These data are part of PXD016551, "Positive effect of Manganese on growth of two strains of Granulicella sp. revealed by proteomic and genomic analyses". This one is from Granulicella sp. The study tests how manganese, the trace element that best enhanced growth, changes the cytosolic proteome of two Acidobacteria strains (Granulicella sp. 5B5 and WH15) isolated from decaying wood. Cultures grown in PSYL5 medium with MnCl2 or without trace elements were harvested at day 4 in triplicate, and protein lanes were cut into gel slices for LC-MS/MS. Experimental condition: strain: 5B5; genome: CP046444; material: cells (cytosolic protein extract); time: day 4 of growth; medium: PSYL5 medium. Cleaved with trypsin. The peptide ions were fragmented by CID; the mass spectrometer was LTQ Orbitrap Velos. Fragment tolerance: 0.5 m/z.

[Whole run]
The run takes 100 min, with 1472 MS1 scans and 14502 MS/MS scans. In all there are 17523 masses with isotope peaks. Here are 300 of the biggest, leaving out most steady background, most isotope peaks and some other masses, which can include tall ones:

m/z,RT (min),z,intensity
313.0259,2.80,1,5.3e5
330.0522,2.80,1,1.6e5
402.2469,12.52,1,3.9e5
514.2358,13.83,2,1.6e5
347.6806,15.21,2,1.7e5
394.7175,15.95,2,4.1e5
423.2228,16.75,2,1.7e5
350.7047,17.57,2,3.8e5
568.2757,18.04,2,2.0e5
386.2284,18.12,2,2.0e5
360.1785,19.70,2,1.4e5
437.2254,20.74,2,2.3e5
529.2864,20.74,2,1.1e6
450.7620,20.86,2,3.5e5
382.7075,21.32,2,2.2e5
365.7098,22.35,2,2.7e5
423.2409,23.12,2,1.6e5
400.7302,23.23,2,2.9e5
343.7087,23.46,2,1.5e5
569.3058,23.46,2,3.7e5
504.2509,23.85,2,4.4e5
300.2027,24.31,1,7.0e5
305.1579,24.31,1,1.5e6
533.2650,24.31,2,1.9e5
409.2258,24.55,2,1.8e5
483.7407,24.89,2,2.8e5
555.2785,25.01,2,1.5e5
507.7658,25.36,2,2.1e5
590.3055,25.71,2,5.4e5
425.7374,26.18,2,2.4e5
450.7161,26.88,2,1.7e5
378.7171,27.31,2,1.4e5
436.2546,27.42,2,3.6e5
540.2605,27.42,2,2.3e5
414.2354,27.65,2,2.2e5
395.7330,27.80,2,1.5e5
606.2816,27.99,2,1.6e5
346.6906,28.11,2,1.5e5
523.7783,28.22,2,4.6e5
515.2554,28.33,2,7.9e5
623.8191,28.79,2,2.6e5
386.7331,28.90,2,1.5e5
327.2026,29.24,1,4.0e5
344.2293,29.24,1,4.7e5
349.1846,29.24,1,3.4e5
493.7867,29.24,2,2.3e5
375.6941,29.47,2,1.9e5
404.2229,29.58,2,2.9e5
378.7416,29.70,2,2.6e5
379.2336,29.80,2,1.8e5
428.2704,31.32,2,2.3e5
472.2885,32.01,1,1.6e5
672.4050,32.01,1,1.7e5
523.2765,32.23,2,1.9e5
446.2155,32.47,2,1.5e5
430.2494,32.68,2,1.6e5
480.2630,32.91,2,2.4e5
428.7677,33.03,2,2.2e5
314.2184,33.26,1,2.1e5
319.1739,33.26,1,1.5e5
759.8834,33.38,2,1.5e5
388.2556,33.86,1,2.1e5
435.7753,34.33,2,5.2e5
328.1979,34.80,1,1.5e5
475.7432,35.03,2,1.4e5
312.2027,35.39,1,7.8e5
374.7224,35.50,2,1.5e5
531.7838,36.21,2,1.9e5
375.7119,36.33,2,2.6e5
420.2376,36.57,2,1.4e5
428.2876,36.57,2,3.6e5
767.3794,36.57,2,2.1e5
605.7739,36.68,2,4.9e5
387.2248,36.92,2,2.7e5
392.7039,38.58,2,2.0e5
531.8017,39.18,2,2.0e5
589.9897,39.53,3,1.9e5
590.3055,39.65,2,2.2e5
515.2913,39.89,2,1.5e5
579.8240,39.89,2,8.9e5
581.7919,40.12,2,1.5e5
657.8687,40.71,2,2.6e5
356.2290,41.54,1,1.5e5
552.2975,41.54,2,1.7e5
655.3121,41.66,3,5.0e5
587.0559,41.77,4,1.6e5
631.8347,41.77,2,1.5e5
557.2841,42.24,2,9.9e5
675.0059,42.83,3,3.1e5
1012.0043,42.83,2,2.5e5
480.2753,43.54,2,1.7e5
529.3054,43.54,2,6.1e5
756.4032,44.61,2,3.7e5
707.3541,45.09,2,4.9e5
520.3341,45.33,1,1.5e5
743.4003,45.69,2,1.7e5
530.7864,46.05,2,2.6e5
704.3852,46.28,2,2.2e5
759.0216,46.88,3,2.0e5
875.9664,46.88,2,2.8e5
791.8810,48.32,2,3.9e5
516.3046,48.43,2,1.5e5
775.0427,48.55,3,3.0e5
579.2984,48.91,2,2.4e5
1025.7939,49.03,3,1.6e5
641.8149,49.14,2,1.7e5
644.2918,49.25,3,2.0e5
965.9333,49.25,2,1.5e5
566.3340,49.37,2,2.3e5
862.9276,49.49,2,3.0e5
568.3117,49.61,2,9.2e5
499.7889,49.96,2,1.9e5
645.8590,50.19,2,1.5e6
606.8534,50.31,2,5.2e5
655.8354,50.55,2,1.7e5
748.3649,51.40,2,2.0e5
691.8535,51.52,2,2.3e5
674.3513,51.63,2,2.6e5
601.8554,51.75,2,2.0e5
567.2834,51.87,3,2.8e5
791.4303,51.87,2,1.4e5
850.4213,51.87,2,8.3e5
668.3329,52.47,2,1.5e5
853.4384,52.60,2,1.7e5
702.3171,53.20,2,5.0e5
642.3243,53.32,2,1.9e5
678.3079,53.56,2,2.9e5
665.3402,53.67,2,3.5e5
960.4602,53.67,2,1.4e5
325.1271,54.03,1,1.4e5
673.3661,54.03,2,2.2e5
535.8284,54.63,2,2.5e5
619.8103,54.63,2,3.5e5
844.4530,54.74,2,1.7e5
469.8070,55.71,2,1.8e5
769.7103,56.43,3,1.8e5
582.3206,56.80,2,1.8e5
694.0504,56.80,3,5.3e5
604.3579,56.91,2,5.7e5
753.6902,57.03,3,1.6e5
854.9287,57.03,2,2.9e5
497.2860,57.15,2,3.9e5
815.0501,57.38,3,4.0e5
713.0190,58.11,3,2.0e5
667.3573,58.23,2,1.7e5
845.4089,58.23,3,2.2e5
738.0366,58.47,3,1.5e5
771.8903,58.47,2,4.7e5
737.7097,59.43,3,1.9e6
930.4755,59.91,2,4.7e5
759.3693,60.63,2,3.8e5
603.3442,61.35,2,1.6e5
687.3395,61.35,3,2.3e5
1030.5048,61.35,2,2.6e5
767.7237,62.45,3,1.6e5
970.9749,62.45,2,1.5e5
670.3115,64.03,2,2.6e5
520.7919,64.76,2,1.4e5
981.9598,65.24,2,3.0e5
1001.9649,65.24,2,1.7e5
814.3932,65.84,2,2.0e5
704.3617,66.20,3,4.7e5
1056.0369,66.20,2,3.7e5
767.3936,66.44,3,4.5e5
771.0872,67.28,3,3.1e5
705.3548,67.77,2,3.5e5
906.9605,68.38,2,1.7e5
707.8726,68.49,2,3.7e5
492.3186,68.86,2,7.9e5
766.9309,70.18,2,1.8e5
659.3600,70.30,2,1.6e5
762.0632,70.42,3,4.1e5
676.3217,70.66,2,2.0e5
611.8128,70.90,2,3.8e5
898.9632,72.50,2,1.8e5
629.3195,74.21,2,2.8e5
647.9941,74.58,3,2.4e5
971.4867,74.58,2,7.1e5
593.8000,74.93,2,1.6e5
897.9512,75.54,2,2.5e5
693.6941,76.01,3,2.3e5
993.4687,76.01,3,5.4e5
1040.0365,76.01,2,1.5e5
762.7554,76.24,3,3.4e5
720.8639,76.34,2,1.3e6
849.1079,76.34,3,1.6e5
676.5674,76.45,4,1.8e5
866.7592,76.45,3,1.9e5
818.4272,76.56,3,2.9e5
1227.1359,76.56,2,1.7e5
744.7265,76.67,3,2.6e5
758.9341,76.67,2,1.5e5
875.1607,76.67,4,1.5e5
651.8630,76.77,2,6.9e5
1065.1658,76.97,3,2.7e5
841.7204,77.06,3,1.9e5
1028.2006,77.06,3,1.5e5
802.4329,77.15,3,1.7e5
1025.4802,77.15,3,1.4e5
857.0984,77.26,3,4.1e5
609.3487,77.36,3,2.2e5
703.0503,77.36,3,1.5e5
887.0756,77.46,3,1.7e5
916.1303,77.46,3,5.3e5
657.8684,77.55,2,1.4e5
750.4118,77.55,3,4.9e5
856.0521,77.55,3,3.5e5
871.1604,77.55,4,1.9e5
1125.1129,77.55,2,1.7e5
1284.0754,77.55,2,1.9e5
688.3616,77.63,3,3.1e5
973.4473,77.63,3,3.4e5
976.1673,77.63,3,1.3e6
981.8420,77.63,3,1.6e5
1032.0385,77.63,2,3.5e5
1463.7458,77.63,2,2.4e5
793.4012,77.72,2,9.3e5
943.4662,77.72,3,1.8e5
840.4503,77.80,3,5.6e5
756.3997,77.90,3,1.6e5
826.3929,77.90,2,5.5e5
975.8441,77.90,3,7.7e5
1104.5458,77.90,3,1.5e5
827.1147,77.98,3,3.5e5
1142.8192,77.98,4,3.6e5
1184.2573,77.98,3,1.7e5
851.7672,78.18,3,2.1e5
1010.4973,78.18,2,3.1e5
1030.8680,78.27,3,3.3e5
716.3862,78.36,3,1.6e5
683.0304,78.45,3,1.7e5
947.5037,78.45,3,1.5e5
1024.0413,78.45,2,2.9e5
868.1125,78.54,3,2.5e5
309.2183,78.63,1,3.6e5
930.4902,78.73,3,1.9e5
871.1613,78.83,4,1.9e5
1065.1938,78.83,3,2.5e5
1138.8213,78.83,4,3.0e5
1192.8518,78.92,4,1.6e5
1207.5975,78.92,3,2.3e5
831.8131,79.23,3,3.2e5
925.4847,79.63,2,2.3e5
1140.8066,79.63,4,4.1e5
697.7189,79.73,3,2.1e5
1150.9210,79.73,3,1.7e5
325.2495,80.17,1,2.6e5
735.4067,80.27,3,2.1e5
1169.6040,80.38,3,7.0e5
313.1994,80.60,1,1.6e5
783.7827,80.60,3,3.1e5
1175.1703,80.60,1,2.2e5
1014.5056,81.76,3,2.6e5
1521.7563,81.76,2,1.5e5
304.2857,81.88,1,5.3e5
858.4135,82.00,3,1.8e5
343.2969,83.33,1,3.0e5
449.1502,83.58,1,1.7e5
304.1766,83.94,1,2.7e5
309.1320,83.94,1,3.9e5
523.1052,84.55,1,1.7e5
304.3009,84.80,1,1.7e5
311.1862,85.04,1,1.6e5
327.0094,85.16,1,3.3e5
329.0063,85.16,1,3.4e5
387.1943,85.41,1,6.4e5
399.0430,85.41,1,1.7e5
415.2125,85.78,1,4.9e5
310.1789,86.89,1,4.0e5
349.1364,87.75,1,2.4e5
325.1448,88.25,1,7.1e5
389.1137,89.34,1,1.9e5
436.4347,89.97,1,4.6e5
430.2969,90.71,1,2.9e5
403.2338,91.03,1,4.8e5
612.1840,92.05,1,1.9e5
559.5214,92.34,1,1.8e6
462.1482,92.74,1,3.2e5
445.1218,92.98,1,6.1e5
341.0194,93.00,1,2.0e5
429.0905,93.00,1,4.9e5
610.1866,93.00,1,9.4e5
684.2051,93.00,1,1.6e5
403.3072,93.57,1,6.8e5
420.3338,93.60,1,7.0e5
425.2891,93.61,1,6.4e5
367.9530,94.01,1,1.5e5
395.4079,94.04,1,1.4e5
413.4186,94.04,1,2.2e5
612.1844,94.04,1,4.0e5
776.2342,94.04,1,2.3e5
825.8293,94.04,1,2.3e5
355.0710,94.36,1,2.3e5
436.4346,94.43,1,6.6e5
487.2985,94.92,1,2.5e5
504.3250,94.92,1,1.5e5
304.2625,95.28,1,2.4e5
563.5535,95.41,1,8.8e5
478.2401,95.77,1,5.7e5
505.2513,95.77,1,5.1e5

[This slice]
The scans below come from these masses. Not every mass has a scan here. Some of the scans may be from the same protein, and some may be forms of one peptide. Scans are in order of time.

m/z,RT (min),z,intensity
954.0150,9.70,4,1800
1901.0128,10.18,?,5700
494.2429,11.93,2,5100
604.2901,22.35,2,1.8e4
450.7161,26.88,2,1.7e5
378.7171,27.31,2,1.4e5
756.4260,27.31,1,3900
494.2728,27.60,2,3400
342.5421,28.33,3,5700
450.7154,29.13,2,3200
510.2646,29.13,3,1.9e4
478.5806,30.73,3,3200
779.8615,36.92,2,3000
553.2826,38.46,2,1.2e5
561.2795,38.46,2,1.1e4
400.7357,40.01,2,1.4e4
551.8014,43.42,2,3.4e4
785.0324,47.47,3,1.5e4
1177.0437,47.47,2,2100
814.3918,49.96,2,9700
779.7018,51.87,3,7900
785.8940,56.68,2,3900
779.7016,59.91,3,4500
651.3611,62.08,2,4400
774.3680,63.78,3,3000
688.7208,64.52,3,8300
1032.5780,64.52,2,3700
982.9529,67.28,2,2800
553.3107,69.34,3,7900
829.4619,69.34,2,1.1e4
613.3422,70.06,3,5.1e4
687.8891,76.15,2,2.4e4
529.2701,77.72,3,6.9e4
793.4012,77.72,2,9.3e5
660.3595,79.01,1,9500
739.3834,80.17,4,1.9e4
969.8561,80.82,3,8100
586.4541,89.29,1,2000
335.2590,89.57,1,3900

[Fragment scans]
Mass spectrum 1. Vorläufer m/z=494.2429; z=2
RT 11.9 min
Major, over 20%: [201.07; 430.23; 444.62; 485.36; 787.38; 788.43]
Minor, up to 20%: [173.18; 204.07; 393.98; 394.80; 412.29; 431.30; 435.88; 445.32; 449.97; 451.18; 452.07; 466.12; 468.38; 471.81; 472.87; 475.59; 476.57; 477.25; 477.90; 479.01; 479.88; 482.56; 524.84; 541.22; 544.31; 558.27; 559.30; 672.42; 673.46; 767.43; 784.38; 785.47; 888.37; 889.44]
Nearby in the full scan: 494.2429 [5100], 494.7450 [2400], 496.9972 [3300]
Candidate sequences:
#1 VTDQNPEGK 99%
From: Chaperone protein ClpB (clpB, A0A7W8E2M2, Granulicella aggregans)
Labelled peaks:
173.18 a2
201.07 b2
204.07 y2
412.29 y4-H2O
430.23 y4
431.30 y4 isotope
444.62 y8 2+
485.36 prec-H2O 2+
541.22 b5-NH3
544.31 y5
558.27 b5
559.30 b5 isotope
672.42 y6
673.46 y6 isotope
767.43 b7-NH3
784.38 b7
785.47 b7 isotope
787.38 y7
788.43 y7 isotope
888.37 y8
889.44 y8 isotope

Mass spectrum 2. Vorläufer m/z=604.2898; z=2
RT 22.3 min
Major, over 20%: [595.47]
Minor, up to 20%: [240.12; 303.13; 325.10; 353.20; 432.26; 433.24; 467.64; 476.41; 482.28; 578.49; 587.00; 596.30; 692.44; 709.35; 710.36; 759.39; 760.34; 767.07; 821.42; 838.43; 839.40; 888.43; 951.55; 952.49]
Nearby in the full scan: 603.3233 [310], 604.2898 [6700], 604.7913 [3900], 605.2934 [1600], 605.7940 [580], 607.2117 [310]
Candidate sequences: none found

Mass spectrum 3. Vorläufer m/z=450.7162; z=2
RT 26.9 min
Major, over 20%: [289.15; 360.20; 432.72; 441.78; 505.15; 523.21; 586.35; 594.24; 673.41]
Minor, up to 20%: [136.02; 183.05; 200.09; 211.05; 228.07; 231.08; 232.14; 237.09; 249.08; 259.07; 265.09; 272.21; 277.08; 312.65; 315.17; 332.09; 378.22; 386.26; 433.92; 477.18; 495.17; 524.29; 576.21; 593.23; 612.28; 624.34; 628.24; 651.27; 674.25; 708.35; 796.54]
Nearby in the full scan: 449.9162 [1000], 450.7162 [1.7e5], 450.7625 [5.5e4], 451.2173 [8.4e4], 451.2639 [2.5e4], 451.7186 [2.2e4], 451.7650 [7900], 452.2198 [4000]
Candidate sequences:
#1 EFTYAGGR 99%
From: Polyribonucleotide nucleotidyltransferase (pnp, A0A7W8E554, Granulicella aggregans)
Labelled peaks:
232.14 y2
249.08 a2
259.07 b2-H2O
277.08 b2
289.15 y3
312.65 y6 2+
360.20 y4
378.22 b3
441.78 prec-H2O 2+
505.15 y5-H2O
523.21 y5
524.29 y5 isotope
594.24 b5-H2O
612.28 b5
624.34 y6
651.27 b6-H2O

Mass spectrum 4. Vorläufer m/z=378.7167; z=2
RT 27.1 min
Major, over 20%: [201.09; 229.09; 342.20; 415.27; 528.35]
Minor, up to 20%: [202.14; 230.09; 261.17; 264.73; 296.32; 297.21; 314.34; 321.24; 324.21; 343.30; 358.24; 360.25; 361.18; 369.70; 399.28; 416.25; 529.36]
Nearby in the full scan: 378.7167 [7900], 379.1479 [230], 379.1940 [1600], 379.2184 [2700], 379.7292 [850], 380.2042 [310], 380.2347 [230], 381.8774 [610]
Candidate sequences:
#1 DLIGPGGK 99%
From: Polyribonucleotide nucleotidyltransferase (pnp, A0A7W8E554, Granulicella aggregans)
Labelled peaks:
201.09 a2
229.09 b2
261.17 y3
324.21 b3-H2O
342.20 b3
358.24 y4
369.70 prec-H2O 2+
399.28 b4
415.27 y5
416.25 y5 isotope
528.35 y6
529.36 y6 isotope

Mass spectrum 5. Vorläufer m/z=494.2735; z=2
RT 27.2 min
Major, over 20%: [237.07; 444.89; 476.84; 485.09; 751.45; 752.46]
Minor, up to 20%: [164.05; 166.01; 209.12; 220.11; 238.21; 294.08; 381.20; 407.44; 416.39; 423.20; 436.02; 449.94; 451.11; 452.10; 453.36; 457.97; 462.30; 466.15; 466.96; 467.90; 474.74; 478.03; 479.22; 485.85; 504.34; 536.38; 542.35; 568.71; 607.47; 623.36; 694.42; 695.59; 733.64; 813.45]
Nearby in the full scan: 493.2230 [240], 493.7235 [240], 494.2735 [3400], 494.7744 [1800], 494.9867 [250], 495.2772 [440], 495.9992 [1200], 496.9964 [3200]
Candidate sequences:
#1 VHGSALFTR 99%
From: Polyribonucleotide nucleotidyltransferase (pnp, A0A7W8E554, Granulicella aggregans)
Labelled peaks:
209.12 a2
220.11 b2-NH3
237.07 b2
381.20 b4
423.20 y3
444.89 y8 2+
485.09 prec-H2O 2+
536.38 y4
607.47 y5
694.42 y6
695.59 y6 isotope
751.45 y7
752.46 y7 isotope
813.45 b8

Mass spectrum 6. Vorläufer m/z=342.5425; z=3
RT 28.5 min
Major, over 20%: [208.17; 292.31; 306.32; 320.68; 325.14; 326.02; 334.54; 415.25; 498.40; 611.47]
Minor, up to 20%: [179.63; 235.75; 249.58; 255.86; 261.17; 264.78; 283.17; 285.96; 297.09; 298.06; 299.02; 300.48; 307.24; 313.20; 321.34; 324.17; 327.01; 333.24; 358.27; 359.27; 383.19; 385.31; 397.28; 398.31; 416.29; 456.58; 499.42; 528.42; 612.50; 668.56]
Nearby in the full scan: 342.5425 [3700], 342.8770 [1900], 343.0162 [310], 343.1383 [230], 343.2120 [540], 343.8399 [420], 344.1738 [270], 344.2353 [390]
Compared with scan 4, this peptide measures about 269.19 Da heavier. Recurring here: scan 4's y3, y4, y5 and y6. Shifted by that mass: that scan's b2 to 498.40 (b4 here), b3 to 611.47 (b5 here), b4 to 668.56 (b6 here).
Candidate sequences:
#1 IRDLIGPGGK 95%
From: Polyribonucleotide nucleotidyltransferase (pnp, A0A7W8E554, Granulicella aggregans)
Labelled peaks:
179.63 y4 2+
208.17 y5 2+
261.17 y3
264.78 y6 2+
306.32 b5 2+
321.34 y7 2+
358.27 y4
359.27 y4 isotope
383.19 b7 2+
385.31 b3
415.25 y5
416.29 y5 isotope
498.40 b4
499.42 b4 isotope
528.42 y6
611.47 b5
612.50 b5 isotope
668.56 b6

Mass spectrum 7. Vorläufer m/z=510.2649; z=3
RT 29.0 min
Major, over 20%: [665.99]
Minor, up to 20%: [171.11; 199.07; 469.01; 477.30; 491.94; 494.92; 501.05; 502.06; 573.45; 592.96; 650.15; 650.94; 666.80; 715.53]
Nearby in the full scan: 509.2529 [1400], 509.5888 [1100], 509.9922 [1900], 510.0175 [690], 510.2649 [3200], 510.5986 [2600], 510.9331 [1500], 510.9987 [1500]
Candidate sequences:
#1 VVGQEHYDVAQGVK 90%
From: ATP synthase subunit beta (atpD, A0A7W7Z9G7, Granulicella aggregans)
Labelled peaks:
171.11 a2
199.07 b2
650.15 b6
665.99 y12 2+
715.53 y13 2+

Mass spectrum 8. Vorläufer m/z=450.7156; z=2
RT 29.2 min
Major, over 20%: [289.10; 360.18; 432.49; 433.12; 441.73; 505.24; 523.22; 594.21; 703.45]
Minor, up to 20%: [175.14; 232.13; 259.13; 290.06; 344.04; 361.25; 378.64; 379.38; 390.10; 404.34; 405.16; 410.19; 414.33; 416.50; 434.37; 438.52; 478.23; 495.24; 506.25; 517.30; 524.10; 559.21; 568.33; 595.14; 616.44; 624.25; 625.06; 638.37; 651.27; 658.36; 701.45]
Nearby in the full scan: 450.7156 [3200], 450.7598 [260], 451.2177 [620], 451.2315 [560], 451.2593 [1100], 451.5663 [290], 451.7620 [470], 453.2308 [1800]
Same precursor as scan 3, but 2 min later. Recurring here: scan 3's y2, y3, y4, y5 and y6.
Candidate sequences:
#1 EFTYAGGR 99%
From: Polyribonucleotide nucleotidyltransferase (pnp, A0A7W8E554, Granulicella aggregans)
Labelled peaks:
175.14 y1
232.13 y2
259.13 b2-H2O
289.10 y3
360.18 y4
361.25 y4 isotope
441.73 prec-H2O 2+
505.24 y5-H2O
523.22 y5
524.10 y5 isotope
594.21 b5-H2O
595.14 b5-H2O isotope
624.25 y6
625.06 y6 isotope
651.27 b6-H2O

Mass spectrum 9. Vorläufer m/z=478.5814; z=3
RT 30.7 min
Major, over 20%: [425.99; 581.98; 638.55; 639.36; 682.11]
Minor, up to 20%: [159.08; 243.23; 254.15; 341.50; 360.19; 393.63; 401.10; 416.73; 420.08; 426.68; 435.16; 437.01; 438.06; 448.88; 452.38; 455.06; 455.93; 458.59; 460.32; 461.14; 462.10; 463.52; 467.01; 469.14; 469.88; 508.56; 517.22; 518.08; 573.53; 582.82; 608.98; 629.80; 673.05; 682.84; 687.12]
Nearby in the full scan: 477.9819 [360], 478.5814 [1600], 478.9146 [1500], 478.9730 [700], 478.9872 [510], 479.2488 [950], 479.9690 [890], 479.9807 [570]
Candidate sequences:
#1 ASLENSLEETKGR 95%
From: Keratin, type I cytoskeletal 16 (KRT16, P08779, Homo sapiens) (or a close relative), a common contaminant
Labelled peaks:
159.08 b2
254.15 b3-H2O
401.10 b4
416.73 y7 2+
425.99 y11 3+
455.06 y12 3+
460.32 y8 2+
461.14 y4
462.10 y4 isotope
517.22 y9 2+
581.98 y10 2+
638.55 y11 2+
682.11 y12 2+

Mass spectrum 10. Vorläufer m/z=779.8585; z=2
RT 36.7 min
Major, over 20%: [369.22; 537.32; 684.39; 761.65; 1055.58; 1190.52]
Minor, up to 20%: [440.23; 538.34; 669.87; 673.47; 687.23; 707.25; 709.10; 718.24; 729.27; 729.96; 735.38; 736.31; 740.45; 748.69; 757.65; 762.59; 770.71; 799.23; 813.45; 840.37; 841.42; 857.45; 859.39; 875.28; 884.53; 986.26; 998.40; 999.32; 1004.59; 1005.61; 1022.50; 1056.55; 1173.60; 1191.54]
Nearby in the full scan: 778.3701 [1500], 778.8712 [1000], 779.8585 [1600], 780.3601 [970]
Candidate sequences:
#1 TTDADGNAEFPAPPR 99%
From: Alpha-amylase (HDF16_004509, A0A7W8E706, Granulicella aggregans)
Labelled peaks:
369.22 y3
440.23 y4
537.32 y5
538.34 y5 isotope
669.87 y13-H2O 2+
684.39 y6
729.27 b8-NH3 or y14 2+
770.71 prec-H2O 2+
813.45 y7
875.28 b9
884.53 y8
998.40 y9
999.32 y9 isotope
1022.50 b10
1055.58 y10
1056.55 y10 isotope
1190.52 b12
1191.54 b12 isotope

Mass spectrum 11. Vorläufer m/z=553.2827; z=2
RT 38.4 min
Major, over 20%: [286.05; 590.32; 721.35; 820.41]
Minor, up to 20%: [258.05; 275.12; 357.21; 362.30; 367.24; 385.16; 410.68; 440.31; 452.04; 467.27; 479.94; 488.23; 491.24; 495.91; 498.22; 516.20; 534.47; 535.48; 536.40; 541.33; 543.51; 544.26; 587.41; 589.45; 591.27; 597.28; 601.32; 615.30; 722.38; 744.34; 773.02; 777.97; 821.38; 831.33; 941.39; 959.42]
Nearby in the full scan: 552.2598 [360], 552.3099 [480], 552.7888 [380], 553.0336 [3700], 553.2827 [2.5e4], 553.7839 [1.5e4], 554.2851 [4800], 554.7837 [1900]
Candidate sequences:
#1 DGIVMVESGAK 99%
From: Polyribonucleotide nucleotidyltransferase (pnp, A0A7W8E554, Granulicella aggregans)
Labelled peaks:
275.12 y3
286.05 b3
362.30 y4
385.16 b4
410.68 y8 2+
467.27 y9 2+
491.24 y5
516.20 b5
544.26 prec-H2O 2+
590.32 y6
591.27 y6 isotope
615.30 b6
721.35 y7
722.38 y7 isotope
744.34 b7
820.41 y8
821.38 y8 isotope
831.33 b8
959.42 b10

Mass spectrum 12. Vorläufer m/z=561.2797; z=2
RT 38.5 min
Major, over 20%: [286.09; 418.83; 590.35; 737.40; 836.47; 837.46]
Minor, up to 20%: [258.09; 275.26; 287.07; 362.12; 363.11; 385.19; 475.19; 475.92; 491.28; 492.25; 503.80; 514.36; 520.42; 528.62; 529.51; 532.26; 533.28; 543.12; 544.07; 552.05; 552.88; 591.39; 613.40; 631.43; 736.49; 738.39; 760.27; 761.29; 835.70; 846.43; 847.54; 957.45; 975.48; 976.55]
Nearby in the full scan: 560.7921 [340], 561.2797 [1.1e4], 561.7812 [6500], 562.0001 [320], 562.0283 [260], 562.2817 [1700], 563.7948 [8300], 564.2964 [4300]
Against scan 11, this peptide measures about 15.99 Da heavier. Recurring here: scan 11's b3, b4, y3, y4, y5 and y6. Shifted by that mass: that scan's b5 to 532.26, b6 to 631.43, b7 to 760.27, b10 to 975.48, y7 to 737.40.
Candidate sequences:
#1 DGIVM[Oxidation]VESGAK 99%
From: Polyribonucleotide nucleotidyltransferase (pnp, A0A7W8E554, Granulicella aggregans)
Labelled peaks:
275.26 y3
286.09 b3
362.12 y4
385.19 b4
418.83 y8 2+
475.19 y9 2+
491.28 y5
492.25 y5 isotope
503.80 y10 2+
514.36 b5-H2O
532.26 b5
533.28 b5 isotope
590.35 y6
591.39 y6 isotope
613.40 b6-H2O
631.43 b6
737.40 y7
738.39 y7 isotope
760.27 b7
761.29 b7 isotope
836.47 y8
837.46 y8 isotope
957.45 b10-H2O
975.48 b10
976.55 b10 isotope

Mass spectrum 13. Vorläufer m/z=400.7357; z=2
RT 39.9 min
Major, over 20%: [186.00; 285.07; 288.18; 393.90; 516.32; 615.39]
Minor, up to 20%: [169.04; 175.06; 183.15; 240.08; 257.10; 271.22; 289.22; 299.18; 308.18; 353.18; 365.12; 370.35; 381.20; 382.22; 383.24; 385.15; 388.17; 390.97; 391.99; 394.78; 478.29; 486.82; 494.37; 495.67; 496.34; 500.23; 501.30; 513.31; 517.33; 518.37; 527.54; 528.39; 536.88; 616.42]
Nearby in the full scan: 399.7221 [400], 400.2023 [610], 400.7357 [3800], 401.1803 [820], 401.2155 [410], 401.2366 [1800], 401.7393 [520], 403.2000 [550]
Candidate sequences:
#1 ANVLDLR 80%
From: ATP synthase gamma chain (atpG, A0A7W7ZAF7, Granulicella aggregans), if the peptide is right
Labelled peaks:
169.04 b2-NH3
175.06 y1
186.00 b2
257.10 a3
271.22 y2-NH3
285.07 b3
288.18 y2
308.18 y5 2+
381.20 b4-NH3
385.15 y3-H2O
391.99 prec-H2O 2+
513.31 b5
516.32 y4
517.33 y4 isotope
615.39 y5
616.42 y5 isotope

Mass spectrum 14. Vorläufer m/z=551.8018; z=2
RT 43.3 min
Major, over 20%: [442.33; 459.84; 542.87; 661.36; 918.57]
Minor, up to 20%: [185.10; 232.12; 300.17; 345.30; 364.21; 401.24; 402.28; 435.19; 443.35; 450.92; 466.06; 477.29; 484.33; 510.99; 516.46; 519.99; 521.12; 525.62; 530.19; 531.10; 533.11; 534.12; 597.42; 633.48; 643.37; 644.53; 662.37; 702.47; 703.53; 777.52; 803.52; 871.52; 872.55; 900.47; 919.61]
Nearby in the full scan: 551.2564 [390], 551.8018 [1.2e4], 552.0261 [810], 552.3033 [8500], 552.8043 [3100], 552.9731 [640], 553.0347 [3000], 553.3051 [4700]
Candidate sequences:
#1 AIDTM[Oxidation]IPIGR 99%
From: ATP synthase subunit alpha (atpA, A0A7W7Z9Q5, Granulicella aggregans)
Labelled peaks:
185.10 b2
232.12 y2
300.17 b3
345.30 y3
401.24 b4
442.33 y4
443.35 y4 isotope
450.92 y8-H2O 2+
459.84 y8 2+
516.46 y9 2+
530.19 b5-H2O
531.10 b5-H2O isotope
542.87 prec-H2O 2+
643.37 b6-H2O
644.53 b6-H2O isotope
661.36 b6
662.37 b6 isotope
702.47 y6
703.53 y6 isotope
803.52 y7
871.52 b8
872.55 b8 isotope
900.47 y8-H2O
918.57 y8
919.61 y8 isotope

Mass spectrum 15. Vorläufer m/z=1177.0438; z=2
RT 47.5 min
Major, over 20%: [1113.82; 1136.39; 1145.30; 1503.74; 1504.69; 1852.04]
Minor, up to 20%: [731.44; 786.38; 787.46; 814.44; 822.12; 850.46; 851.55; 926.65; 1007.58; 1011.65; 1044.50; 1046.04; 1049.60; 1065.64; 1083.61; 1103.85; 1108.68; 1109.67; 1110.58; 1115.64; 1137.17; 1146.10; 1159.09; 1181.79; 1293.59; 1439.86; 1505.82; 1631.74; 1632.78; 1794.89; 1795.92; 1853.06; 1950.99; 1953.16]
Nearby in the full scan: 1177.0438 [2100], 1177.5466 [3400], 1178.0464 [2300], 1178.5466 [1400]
Candidate sequences:
#1 M[Oxidation]PSAVGYQPNLATEM[Oxidation]GELQER 98%
From: ATP synthase subunit beta (atpD, A0A7W7Z9G7, Granulicella aggregans)
Labelled peaks:
731.44 y6
850.46 b8
851.55 b8 isotope
926.65 y16 2+
1007.58 y8
1011.65 y18 2+
1044.50 b10-NH3
1046.04 y19-H2O 2+
1103.85 y20 2+
1108.68 y9
1503.74 y13
1504.69 y13 isotope
1631.74 y14
1794.89 y15
1795.92 y15 isotope
1852.04 y16
1853.06 y16 isotope
1950.99 y17

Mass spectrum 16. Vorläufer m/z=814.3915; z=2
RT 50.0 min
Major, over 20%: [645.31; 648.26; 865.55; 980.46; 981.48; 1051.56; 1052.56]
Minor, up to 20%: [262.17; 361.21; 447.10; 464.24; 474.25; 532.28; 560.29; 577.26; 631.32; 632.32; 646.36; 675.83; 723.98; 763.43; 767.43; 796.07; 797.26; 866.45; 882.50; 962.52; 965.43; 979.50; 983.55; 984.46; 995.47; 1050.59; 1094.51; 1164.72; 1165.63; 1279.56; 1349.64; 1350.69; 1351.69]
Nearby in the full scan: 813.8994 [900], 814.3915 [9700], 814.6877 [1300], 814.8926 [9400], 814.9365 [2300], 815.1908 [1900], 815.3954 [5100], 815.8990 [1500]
Candidate sequences:
#1 YNADLAN[Deamidated]GYGNLVSR 98%
From: Methionine--tRNA ligase (metG, A0A4Q0T431, Granulicella sibirica)
Labelled peaks:
262.17 y2
361.21 y3
447.10 b4-NH3
464.24 b4
474.25 y4
560.29 b5-NH3
577.26 b5
631.32 b6-NH3
645.31 y6
646.36 y6 isotope
648.26 b6
675.83 y13 2+
723.98 y14-H2O 2+
763.43 b7
865.55 y8
866.45 y8 isotope
962.52 y9-H2O
965.43 b9-H2O
980.46 y9
981.48 y9 isotope
983.55 b9
1051.56 y10
1052.56 y10 isotope
1164.72 y11
1165.63 y11 isotope
1279.56 y12
1349.64 b13-NH3
1350.69 y13
1351.69 y13 isotope

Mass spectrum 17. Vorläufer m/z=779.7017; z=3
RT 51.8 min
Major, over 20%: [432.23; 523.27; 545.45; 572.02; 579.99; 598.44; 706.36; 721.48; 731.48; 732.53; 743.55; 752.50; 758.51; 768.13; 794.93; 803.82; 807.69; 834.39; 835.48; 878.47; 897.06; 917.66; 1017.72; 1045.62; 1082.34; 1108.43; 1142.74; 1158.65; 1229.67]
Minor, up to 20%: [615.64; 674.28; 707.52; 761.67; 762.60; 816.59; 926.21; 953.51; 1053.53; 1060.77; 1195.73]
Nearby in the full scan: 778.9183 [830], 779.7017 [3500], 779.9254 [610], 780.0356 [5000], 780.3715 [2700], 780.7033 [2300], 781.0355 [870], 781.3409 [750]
Compared with scan 15, this peptide measures about 15.99 Da lighter. Shared peaks include scan 15's y6 and y9. Moved by the same mass: that scan's b8 to 834.39.
Candidate sequences:
#1 MPSAVGYQPNLATEM[Oxidation]GELQER 99%
From: ATP synthase subunit beta (atpD, A0A7W7Z9G7, Granulicella aggregans)
Labelled peaks:
432.23 y3
523.27 b10 2+
545.45 y4
579.99 b11 2+
615.64 b12 2+
674.28 y5
706.36 b7
707.52 b7 isotope
721.48 b14-H2O 2+
731.48 y6
732.53 y6 isotope
743.55 y13-H2O 2+
752.50 y13 2+
794.93 b15-H2O 2+
803.82 b15 2+
807.69 y14-H2O 2+
816.59 y14 2+
834.39 b8
835.48 b8 isotope
878.47 y7
897.06 b17 2+
917.66 y16-H2O 2+
953.51 b18 2+
1017.72 b19 2+
1045.62 b10
1082.34 b20 2+
1108.43 y9
1158.65 b11
1229.67 b12

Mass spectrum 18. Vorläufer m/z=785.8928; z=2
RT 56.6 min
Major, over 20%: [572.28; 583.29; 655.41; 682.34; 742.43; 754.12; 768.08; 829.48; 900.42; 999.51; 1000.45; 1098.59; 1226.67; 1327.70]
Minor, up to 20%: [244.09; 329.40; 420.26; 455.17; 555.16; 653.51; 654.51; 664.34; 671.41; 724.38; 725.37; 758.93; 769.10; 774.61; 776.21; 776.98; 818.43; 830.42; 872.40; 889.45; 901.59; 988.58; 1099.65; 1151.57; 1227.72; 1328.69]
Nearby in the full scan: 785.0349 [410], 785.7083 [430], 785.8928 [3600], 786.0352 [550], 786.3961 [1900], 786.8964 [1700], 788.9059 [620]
Candidate sequences:
#1 NETQVVAFVYSADK 99%
From: Polyribonucleotide nucleotidyltransferase (pnp, A0A7W8E554, Granulicella aggregans)
Labelled peaks:
244.09 b2
420.26 y4
455.17 b4-H2O
555.16 b5-NH3
572.28 b5
583.29 y5
664.34 y6-H2O or y12 2+
671.41 b6
682.34 y6
724.38 b7-H2O
725.37 b7-NH3
742.43 b7
829.48 y7
830.42 y7 isotope
872.40 b8-NH3
889.45 b8
900.42 y8
901.59 y8 isotope
988.58 b9
999.51 y9
1000.45 y9 isotope
1098.59 y10
1099.65 y10 isotope
1151.57 b10
1226.67 y11
1227.72 y11 isotope
1327.70 y12
1328.69 y12 isotope

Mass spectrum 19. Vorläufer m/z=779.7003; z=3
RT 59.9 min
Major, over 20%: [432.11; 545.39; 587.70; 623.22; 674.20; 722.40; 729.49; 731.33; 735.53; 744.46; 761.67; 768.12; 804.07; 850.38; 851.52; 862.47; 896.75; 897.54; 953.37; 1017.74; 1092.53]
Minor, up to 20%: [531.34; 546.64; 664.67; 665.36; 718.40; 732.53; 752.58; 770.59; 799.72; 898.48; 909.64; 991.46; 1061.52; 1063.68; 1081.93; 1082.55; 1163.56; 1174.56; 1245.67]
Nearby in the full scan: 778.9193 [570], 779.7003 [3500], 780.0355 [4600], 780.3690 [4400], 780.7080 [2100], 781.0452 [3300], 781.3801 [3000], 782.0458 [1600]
The same precursor as scan 17, but 8 min later. A modification may sit on another residue here, which would move the fragments between the two sites. The peaks in common include scan 17's b15 2+, b17 2+, b18 2+, b19 2+, b20 2+, y3, y4 and y6.
Candidate sequences:
#1 M[Oxidation]PSAVGYQPNLATEMGELQER 99%
From: ATP synthase subunit beta (atpD, A0A7W7Z9G7, Granulicella aggregans)
Labelled peaks:
432.11 y3
531.34 b10 2+ or a6
545.39 y4
587.70 b11 2+
623.22 b12 2+
674.20 y5 or b13 2+
722.40 b7
729.49 b14-H2O 2+
731.33 y6
732.53 y6 isotope
744.46 y13 2+
804.07 b15 2+
850.38 b8
851.52 b8 isotope
862.47 y7
896.75 b17 2+
909.64 y16-H2O 2+
953.37 b18 2+
991.46 y8
1017.74 b19 2+
1061.52 b10
1081.93 b20 2+
1092.53 y9
1163.56 y10
1174.56 b11
1245.67 b12

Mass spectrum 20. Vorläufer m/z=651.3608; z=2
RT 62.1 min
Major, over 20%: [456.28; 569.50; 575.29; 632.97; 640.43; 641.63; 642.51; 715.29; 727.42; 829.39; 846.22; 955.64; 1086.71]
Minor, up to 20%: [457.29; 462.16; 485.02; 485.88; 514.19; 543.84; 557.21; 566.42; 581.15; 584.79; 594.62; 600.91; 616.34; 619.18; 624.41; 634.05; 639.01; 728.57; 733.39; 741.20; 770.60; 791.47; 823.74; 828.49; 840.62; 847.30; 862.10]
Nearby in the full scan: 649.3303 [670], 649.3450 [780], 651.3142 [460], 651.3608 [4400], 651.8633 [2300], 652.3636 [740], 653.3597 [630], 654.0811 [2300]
Candidate sequences:
#1 NTMDISAIPVLK 99%
From: 2-keto-3-deoxy-D-arabino-heptulosonate-7-phosphate synthase I beta (GRAN_1619, A0A4Q0T8E5, Granulicella sibirica)
Labelled peaks:
456.28 y4
457.29 y4 isotope
462.16 b4
543.84 y10 2+
557.21 b5-H2O
569.50 y5
575.29 b5
594.62 y11 2+
640.43 y6
641.63 y6 isotope
642.51 prec-H2O 2+
715.29 b7-H2O
727.42 y7
728.57 y7 isotope
733.39 b7
828.49 b8-H2O
829.39 b8-NH3
840.62 y8
846.22 b8
847.30 b8 isotope
955.64 y9
1086.71 y10

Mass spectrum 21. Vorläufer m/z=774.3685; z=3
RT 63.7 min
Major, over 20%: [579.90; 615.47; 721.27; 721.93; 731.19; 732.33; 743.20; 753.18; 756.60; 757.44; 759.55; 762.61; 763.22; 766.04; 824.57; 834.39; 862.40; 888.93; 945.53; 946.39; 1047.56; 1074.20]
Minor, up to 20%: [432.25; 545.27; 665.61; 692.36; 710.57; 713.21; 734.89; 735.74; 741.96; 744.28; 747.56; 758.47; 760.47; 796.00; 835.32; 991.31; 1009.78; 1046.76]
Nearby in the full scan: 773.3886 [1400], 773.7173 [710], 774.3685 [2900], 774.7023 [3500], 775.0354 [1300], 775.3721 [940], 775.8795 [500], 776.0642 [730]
Against scan 19, the neutral mass is about 16.00 Da lighter. Shared peaks include that scan's y3, y4, y6, y7 and y8. Shifted by that mass, divided by the ion's charge: that scan's b8 to 834.39, b11 2+ to 579.90, b12 2+ to 615.47, b15 2+ to 796.00, b17 2+ to 888.93.
Candidate sequences:
#1 MPSAVGYQPNLATEMGELQER 90%
From: ATP synthase subunit beta (atpD, A0A7W7Z9G7, Granulicella aggregans)
Labelled peaks:
432.25 y3
545.27 y4
579.90 b11 2+
615.47 b12 2+
721.27 b14-H2O 2+
731.19 y6
732.33 y6 isotope
796.00 b15 2+
824.57 b16 2+
834.39 b8
835.32 b8 isotope
862.40 y7
888.93 b17 2+
945.53 b18 2+
991.31 y8
1009.78 b19 2+
1074.20 b20 2+

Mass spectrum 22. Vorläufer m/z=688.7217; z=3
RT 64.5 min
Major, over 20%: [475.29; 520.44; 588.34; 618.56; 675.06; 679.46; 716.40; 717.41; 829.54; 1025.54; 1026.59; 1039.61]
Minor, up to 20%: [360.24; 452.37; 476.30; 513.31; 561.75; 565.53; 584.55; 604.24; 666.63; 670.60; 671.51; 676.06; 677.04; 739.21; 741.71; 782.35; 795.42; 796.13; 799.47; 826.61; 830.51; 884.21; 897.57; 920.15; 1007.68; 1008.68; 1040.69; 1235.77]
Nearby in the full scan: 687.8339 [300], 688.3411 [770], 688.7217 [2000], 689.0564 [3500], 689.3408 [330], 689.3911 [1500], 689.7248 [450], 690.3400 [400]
Candidate sequences:
#1 IIAATIENAQPILQIDNAR 99%
From: Keratin, type I cytoskeletal 16 (KRT16, P08779, Homo sapiens) (or a close relative), a common contaminant
Labelled peaks:
360.24 y3
452.37 b5-H2O
475.29 y4
476.30 y4 isotope
513.31 b10 2+
520.44 y9 2+
561.75 b11 2+
584.55 y10 2+
588.34 y5
618.56 b12 2+
675.06 b13 2+
677.04 y12 2+
716.40 y6
717.41 y6 isotope
739.21 b14 2+
741.71 y13 2+
795.42 b15 2+
826.61 b8
829.54 y7
830.51 y7 isotope
884.21 y16 2+
897.57 b9
1025.54 b10
1026.59 b10 isotope
1039.61 y9
1040.69 y9 isotope
1235.77 b12

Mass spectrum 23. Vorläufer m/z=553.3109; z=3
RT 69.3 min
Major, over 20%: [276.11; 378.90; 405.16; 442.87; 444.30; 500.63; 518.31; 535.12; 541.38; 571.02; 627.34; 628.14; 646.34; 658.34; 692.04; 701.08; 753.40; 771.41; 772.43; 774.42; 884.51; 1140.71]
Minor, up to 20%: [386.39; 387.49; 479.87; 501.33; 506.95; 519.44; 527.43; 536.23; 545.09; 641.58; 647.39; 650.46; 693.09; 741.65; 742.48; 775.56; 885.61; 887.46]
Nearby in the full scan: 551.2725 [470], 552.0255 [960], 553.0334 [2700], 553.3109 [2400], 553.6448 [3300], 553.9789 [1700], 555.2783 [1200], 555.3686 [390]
Candidate sequences:
#1 TGVTGELLLQQLETR 99%
From: Small ribosomal subunit protein uS4 (rpsD, A0A4Q0SXN0, Granulicella sibirica)
Labelled peaks:
276.11 y2
386.39 b8 2+
405.16 y3
442.87 b9 2+
444.30 y7 2+
500.63 y8 2+
506.95 b10 2+
518.31 y4
519.44 y4 isotope
571.02 b11 2+
627.34 b12 2+
641.58 y11-H2O 2+
646.34 y5
647.39 y5 isotope
650.46 y11 2+
658.34 b7
692.04 b13 2+
701.08 y12 2+
742.48 b14 2+
753.40 b8-H2O
771.41 b8
772.43 b8 isotope
774.42 y6
775.56 y6 isotope
884.51 b9
885.61 b9 isotope
887.46 y7
1140.71 b11

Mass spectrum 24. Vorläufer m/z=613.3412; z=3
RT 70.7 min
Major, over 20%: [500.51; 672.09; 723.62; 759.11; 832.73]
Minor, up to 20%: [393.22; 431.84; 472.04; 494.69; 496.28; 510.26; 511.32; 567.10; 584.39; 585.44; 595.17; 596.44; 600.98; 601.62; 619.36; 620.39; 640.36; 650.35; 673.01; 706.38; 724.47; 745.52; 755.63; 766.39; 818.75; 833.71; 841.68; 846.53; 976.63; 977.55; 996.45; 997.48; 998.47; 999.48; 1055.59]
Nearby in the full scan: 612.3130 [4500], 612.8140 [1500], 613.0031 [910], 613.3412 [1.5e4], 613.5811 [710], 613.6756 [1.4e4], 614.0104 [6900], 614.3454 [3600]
Candidate sequences:
#1 [Gln->pyro-Glu]-QIDRPIRPLFPEAFR 95%
From: Polyribonucleotide nucleotidyltransferase (pnp, A0A7W8E554, Granulicella aggregans)
Labelled peaks:
393.22 y3
496.28 b4
500.51 y12 3+
567.10 y9 2+
601.62 b10-H2O 2+
619.36 y5
650.35 b11-NH3 2+ or b11-H2O 2+
672.09 y11 2+
706.38 b6
723.62 b12 2+
759.11 b13 2+
766.39 y6
832.73 b14 2+
976.63 y8
977.55 y8 isotope
1055.59 b9-NH3

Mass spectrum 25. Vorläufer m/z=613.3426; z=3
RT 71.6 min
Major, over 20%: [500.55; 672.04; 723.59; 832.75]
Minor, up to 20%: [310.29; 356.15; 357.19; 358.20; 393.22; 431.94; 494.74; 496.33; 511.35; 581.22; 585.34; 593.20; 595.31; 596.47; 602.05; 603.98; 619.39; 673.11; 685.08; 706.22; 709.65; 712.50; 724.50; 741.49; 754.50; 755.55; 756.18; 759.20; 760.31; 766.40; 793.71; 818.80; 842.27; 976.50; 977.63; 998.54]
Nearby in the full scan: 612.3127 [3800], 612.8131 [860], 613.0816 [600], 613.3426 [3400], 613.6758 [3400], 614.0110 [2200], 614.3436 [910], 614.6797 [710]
The same precursor as scan 24. Recurring here: that scan's b13 2+, b14 2+, y3, y5, y6, y8, y11 2+ and y12 3+.
Candidate sequences:
#1 [Gln->pyro-Glu]-QIDRPIRPLFPEAFR 95%
From: Polyribonucleotide nucleotidyltransferase (pnp, A0A7W8E554, Granulicella aggregans)
Labelled peaks:
310.29 y5 2+
393.22 y3
431.94 b7 2+
496.33 b4
500.55 y12 3+
593.20 b5
619.39 y5
672.04 y11 2+
706.22 b6
723.59 b12 2+
759.20 b13 2+
766.40 y6
832.75 b14 2+
976.50 y8
977.63 y8 isotope

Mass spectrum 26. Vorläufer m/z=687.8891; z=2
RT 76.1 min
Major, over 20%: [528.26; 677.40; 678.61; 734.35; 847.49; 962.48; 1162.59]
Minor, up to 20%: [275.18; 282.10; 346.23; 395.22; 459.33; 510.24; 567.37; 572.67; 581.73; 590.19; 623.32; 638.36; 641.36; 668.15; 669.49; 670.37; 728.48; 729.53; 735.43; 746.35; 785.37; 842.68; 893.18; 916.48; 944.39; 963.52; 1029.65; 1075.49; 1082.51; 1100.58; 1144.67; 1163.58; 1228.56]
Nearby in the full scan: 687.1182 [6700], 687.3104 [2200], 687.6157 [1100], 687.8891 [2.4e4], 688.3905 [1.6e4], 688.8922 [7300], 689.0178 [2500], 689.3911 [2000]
Candidate sequences: unknown

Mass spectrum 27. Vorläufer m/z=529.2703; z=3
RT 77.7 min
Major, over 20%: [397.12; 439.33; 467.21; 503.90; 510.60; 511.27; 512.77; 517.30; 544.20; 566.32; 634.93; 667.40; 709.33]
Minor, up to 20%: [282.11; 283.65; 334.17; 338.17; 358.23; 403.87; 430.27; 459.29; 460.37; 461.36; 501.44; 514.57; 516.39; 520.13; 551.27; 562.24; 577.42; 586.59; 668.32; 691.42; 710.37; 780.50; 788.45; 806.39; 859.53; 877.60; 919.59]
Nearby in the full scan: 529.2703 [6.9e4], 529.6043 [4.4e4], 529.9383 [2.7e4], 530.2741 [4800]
Candidate sequences:
#1 EGIDFFPLTVEYR 99%
From: Polyribonucleotide nucleotidyltransferase (pnp, A0A7W8E554, Granulicella aggregans)
Labelled peaks:
282.11 b3-H2O
283.65 y4 2+
334.17 y5 2+
338.17 y2
397.12 b4-H2O
403.87 b7 2+
430.27 y7-H2O 2+
439.33 y7 2+
460.37 b8 2+
467.21 y3
512.77 y8 2+
551.27 b10-H2O 2+
562.24 b5
566.32 y4
577.42 y9-H2O 2+
586.59 y9 2+
634.93 y10-H2O 2+
667.40 y5
668.32 y5 isotope
709.33 b6
710.37 b6 isotope
780.50 y6
788.45 b7-H2O
806.39 b7
859.53 y7-H2O
877.60 y7
919.59 b8

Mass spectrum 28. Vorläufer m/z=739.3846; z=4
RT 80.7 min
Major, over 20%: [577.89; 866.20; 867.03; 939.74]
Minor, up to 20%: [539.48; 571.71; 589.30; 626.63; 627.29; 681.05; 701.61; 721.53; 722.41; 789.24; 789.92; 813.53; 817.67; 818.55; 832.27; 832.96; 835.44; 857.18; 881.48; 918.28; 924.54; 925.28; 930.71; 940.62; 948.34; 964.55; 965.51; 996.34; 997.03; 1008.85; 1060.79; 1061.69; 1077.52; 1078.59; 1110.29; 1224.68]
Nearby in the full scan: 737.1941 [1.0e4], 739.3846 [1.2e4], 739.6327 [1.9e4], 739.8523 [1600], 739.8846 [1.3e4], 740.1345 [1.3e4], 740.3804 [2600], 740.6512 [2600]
Candidate sequences:
#1 IAEFGAFVEIFPGTDGLLHVSEIAEHR 99%
From: Polyribonucleotide nucleotidyltransferase (pnp, A0A7W8E554, Granulicella aggregans)
Labelled peaks:
577.89 y16 3+
589.30 b6
835.44 b8
866.20 y16 2+
881.48 y24 3+
924.54 y25 3+
939.74 b18 2+ or y17 2+
964.55 b9
965.51 b9 isotope
996.34 y18 2+
1060.79 y19 2+
1077.52 y9 or b10
1110.29 y20 2+
1224.68 b11

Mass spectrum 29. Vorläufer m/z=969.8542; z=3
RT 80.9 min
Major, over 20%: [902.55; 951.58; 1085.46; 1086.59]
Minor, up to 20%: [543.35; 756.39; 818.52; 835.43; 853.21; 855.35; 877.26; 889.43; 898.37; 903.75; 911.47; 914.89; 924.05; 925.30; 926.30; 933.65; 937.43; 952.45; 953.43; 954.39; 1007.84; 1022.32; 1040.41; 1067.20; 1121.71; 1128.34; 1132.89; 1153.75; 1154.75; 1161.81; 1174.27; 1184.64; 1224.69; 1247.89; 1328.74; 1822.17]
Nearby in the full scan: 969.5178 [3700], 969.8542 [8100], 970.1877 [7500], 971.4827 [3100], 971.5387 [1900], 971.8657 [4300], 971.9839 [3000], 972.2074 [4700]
Candidate sequences:
#1 AIDLVDEAAAALAIQIGSVPVEIDDLER selected as M+1 90%
From: Chaperone protein ClpB (clpB, A0A7W8E2M2, Granulicella aggregans)
Labelled peaks:
543.35 y9 2+
756.39 b7
818.52 b17 2+
853.21 b18-H2O 2+
877.26 y16 2+
889.43 y7
898.37 b9
902.55 b19-H2O 2+
911.47 b19 2+
1040.41 b11 or y20 2+
1067.20 y21-H2O 2+
1085.46 y9
1086.59 y9 isotope
1121.71 b23-H2O 2+
1153.75 b12
1184.64 y10
1224.69 b13
1247.89 y24 2+
1328.74 y12
1822.17 b19

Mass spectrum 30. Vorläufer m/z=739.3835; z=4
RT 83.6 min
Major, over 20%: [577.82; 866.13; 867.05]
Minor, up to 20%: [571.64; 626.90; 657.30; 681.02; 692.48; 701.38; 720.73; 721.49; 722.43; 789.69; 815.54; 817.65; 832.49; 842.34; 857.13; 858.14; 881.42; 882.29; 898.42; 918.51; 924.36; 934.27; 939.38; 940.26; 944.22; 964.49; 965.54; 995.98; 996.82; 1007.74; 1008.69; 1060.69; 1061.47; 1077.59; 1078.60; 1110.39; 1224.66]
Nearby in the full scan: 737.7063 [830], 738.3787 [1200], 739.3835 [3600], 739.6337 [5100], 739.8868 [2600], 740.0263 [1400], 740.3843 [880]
Same precursor as scan 28, but 3 min later. The peaks in common include that scan's b9, b11, y16 2+, y16 3+, y18 2+, y20 2+, y24 3+ and y25 3+.
Candidate sequences:
#1 IAEFGAFVEIFPGTDGLLHVSEIAEHR 90%
From: Polyribonucleotide nucleotidyltransferase (pnp, A0A7W8E554, Granulicella aggregans)
Labelled peaks:
577.82 y16 3+
626.90 y17 3+
817.65 y15 2+ or b16-H2O 2+
866.13 y16 2+
881.42 y24 3+
924.36 y25 3+
939.38 y17 2+ or b18 2+
964.49 b9
965.54 b9 isotope
995.98 y18 2+
1077.59 y9 or b10
1110.39 y20 2+
1224.66 b11

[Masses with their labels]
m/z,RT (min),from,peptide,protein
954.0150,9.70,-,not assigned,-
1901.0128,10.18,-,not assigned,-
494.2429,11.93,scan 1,VTDQNPEGK,clpB
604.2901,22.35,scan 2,not assigned,-
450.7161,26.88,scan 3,EFTYAGGR,pnp
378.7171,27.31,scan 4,DLIGPGGK,pnp
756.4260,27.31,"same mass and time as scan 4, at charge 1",DLIGPGGK,pnp
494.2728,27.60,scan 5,VHGSALFTR,pnp
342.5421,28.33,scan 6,IRDLIGPGGK,pnp
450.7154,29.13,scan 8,EFTYAGGR,pnp
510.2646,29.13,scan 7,VVGQEHYDVAQGVK,atpD
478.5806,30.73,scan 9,ASLENSLEETKGR,"KRT16 of Homo sapiens (or a close relative), a contaminant"
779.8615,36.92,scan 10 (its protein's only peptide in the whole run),TTDADGNAEFPAPPR,Alpha-amylase (A0A7W8E706) (rests on one peptide)
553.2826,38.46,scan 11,DGIVMVESGAK,pnp
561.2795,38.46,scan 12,DGIVM[Oxidation]VESGAK,pnp
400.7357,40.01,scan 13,ANVLDLR (uncertain),"atpG, if the peptide is right"
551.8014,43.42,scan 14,AIDTM[Oxidation]IPIGR,atpA
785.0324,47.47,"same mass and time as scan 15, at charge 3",M[Oxidation]PSAVGYQPNLATEM[Oxidation]GELQER,atpD
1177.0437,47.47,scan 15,M[Oxidation]PSAVGYQPNLATEM[Oxidation]GELQER,atpD
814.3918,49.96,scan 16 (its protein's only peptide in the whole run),YNADLAN[Deamidated]GYGNLVSR,metG (rests on one peptide)
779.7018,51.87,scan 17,MPSAVGYQPNLATEM[Oxidation]GELQER,atpD
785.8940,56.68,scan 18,NETQVVAFVYSADK,pnp
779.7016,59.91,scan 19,M[Oxidation]PSAVGYQPNLATEMGELQER,atpD
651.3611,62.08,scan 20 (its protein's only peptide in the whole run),NTMDISAIPVLK,2-keto-3-deoxy-D-arabino-heptulosonate-7-phosphate synthase I beta (A0A4Q0T8E5) (rests on one peptide)
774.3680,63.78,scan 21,MPSAVGYQPNLATEMGELQER,atpD
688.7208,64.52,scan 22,IIAATIENAQPILQIDNAR,"KRT16 of Homo sapiens (or a close relative), a contaminant"
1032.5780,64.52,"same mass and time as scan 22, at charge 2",IIAATIENAQPILQIDNAR,"KRT16 of Homo sapiens (or a close relative), a contaminant"
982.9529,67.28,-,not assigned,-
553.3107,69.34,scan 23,TGVTGELLLQQLETR,rpsD
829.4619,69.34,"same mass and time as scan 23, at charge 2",TGVTGELLLQQLETR,rpsD
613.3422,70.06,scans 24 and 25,[Gln->pyro-Glu]-QIDRPIRPLFPEAFR,pnp
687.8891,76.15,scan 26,not assigned,-
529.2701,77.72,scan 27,EGIDFFPLTVEYR,pnp
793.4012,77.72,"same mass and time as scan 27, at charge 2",EGIDFFPLTVEYR,pnp
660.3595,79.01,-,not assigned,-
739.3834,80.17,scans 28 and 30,IAEFGAFVEIFPGTDGLLHVSEIAEHR,pnp
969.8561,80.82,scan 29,AIDLVDEAAAALAIQIGSVPVEIDDLER selected as M+1,clpB
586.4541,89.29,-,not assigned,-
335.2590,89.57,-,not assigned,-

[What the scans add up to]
- Scans 1 and 29: 2 peptides of Chaperone protein ClpB (clpB, A0A7W8E2M2, Granulicella aggregans). These scans cover residues 151-159 and 392-419 of its 873 residues.
- Scans 3, 4, 5, 6, 8, 11, 12, 18, 24, 25, 27, 28 and 30: 9 peptides of Polyribonucleotide nucleotidyltransferase (pnp, A0A7W8E554, Granulicella aggregans). These scans cover residues 51-71, 93-121, 183-193, 337-345, 565-574 and 632-658 of its 811 residues.
- Scans 7, 15, 17, 19 and 21: 2 peptides of ATP synthase subunit beta (atpD, A0A7W7Z9G7, Granulicella aggregans). These scans cover residues 278-298 and 365-378 of its 480 residues.
- Scans 9 and 22: 2 peptides of Keratin, type I cytoskeletal 16 (KRT16, P08779, Homo sapiens), a common contaminant. These scans cover residues 178-196 and 355-367 of its 473 residues.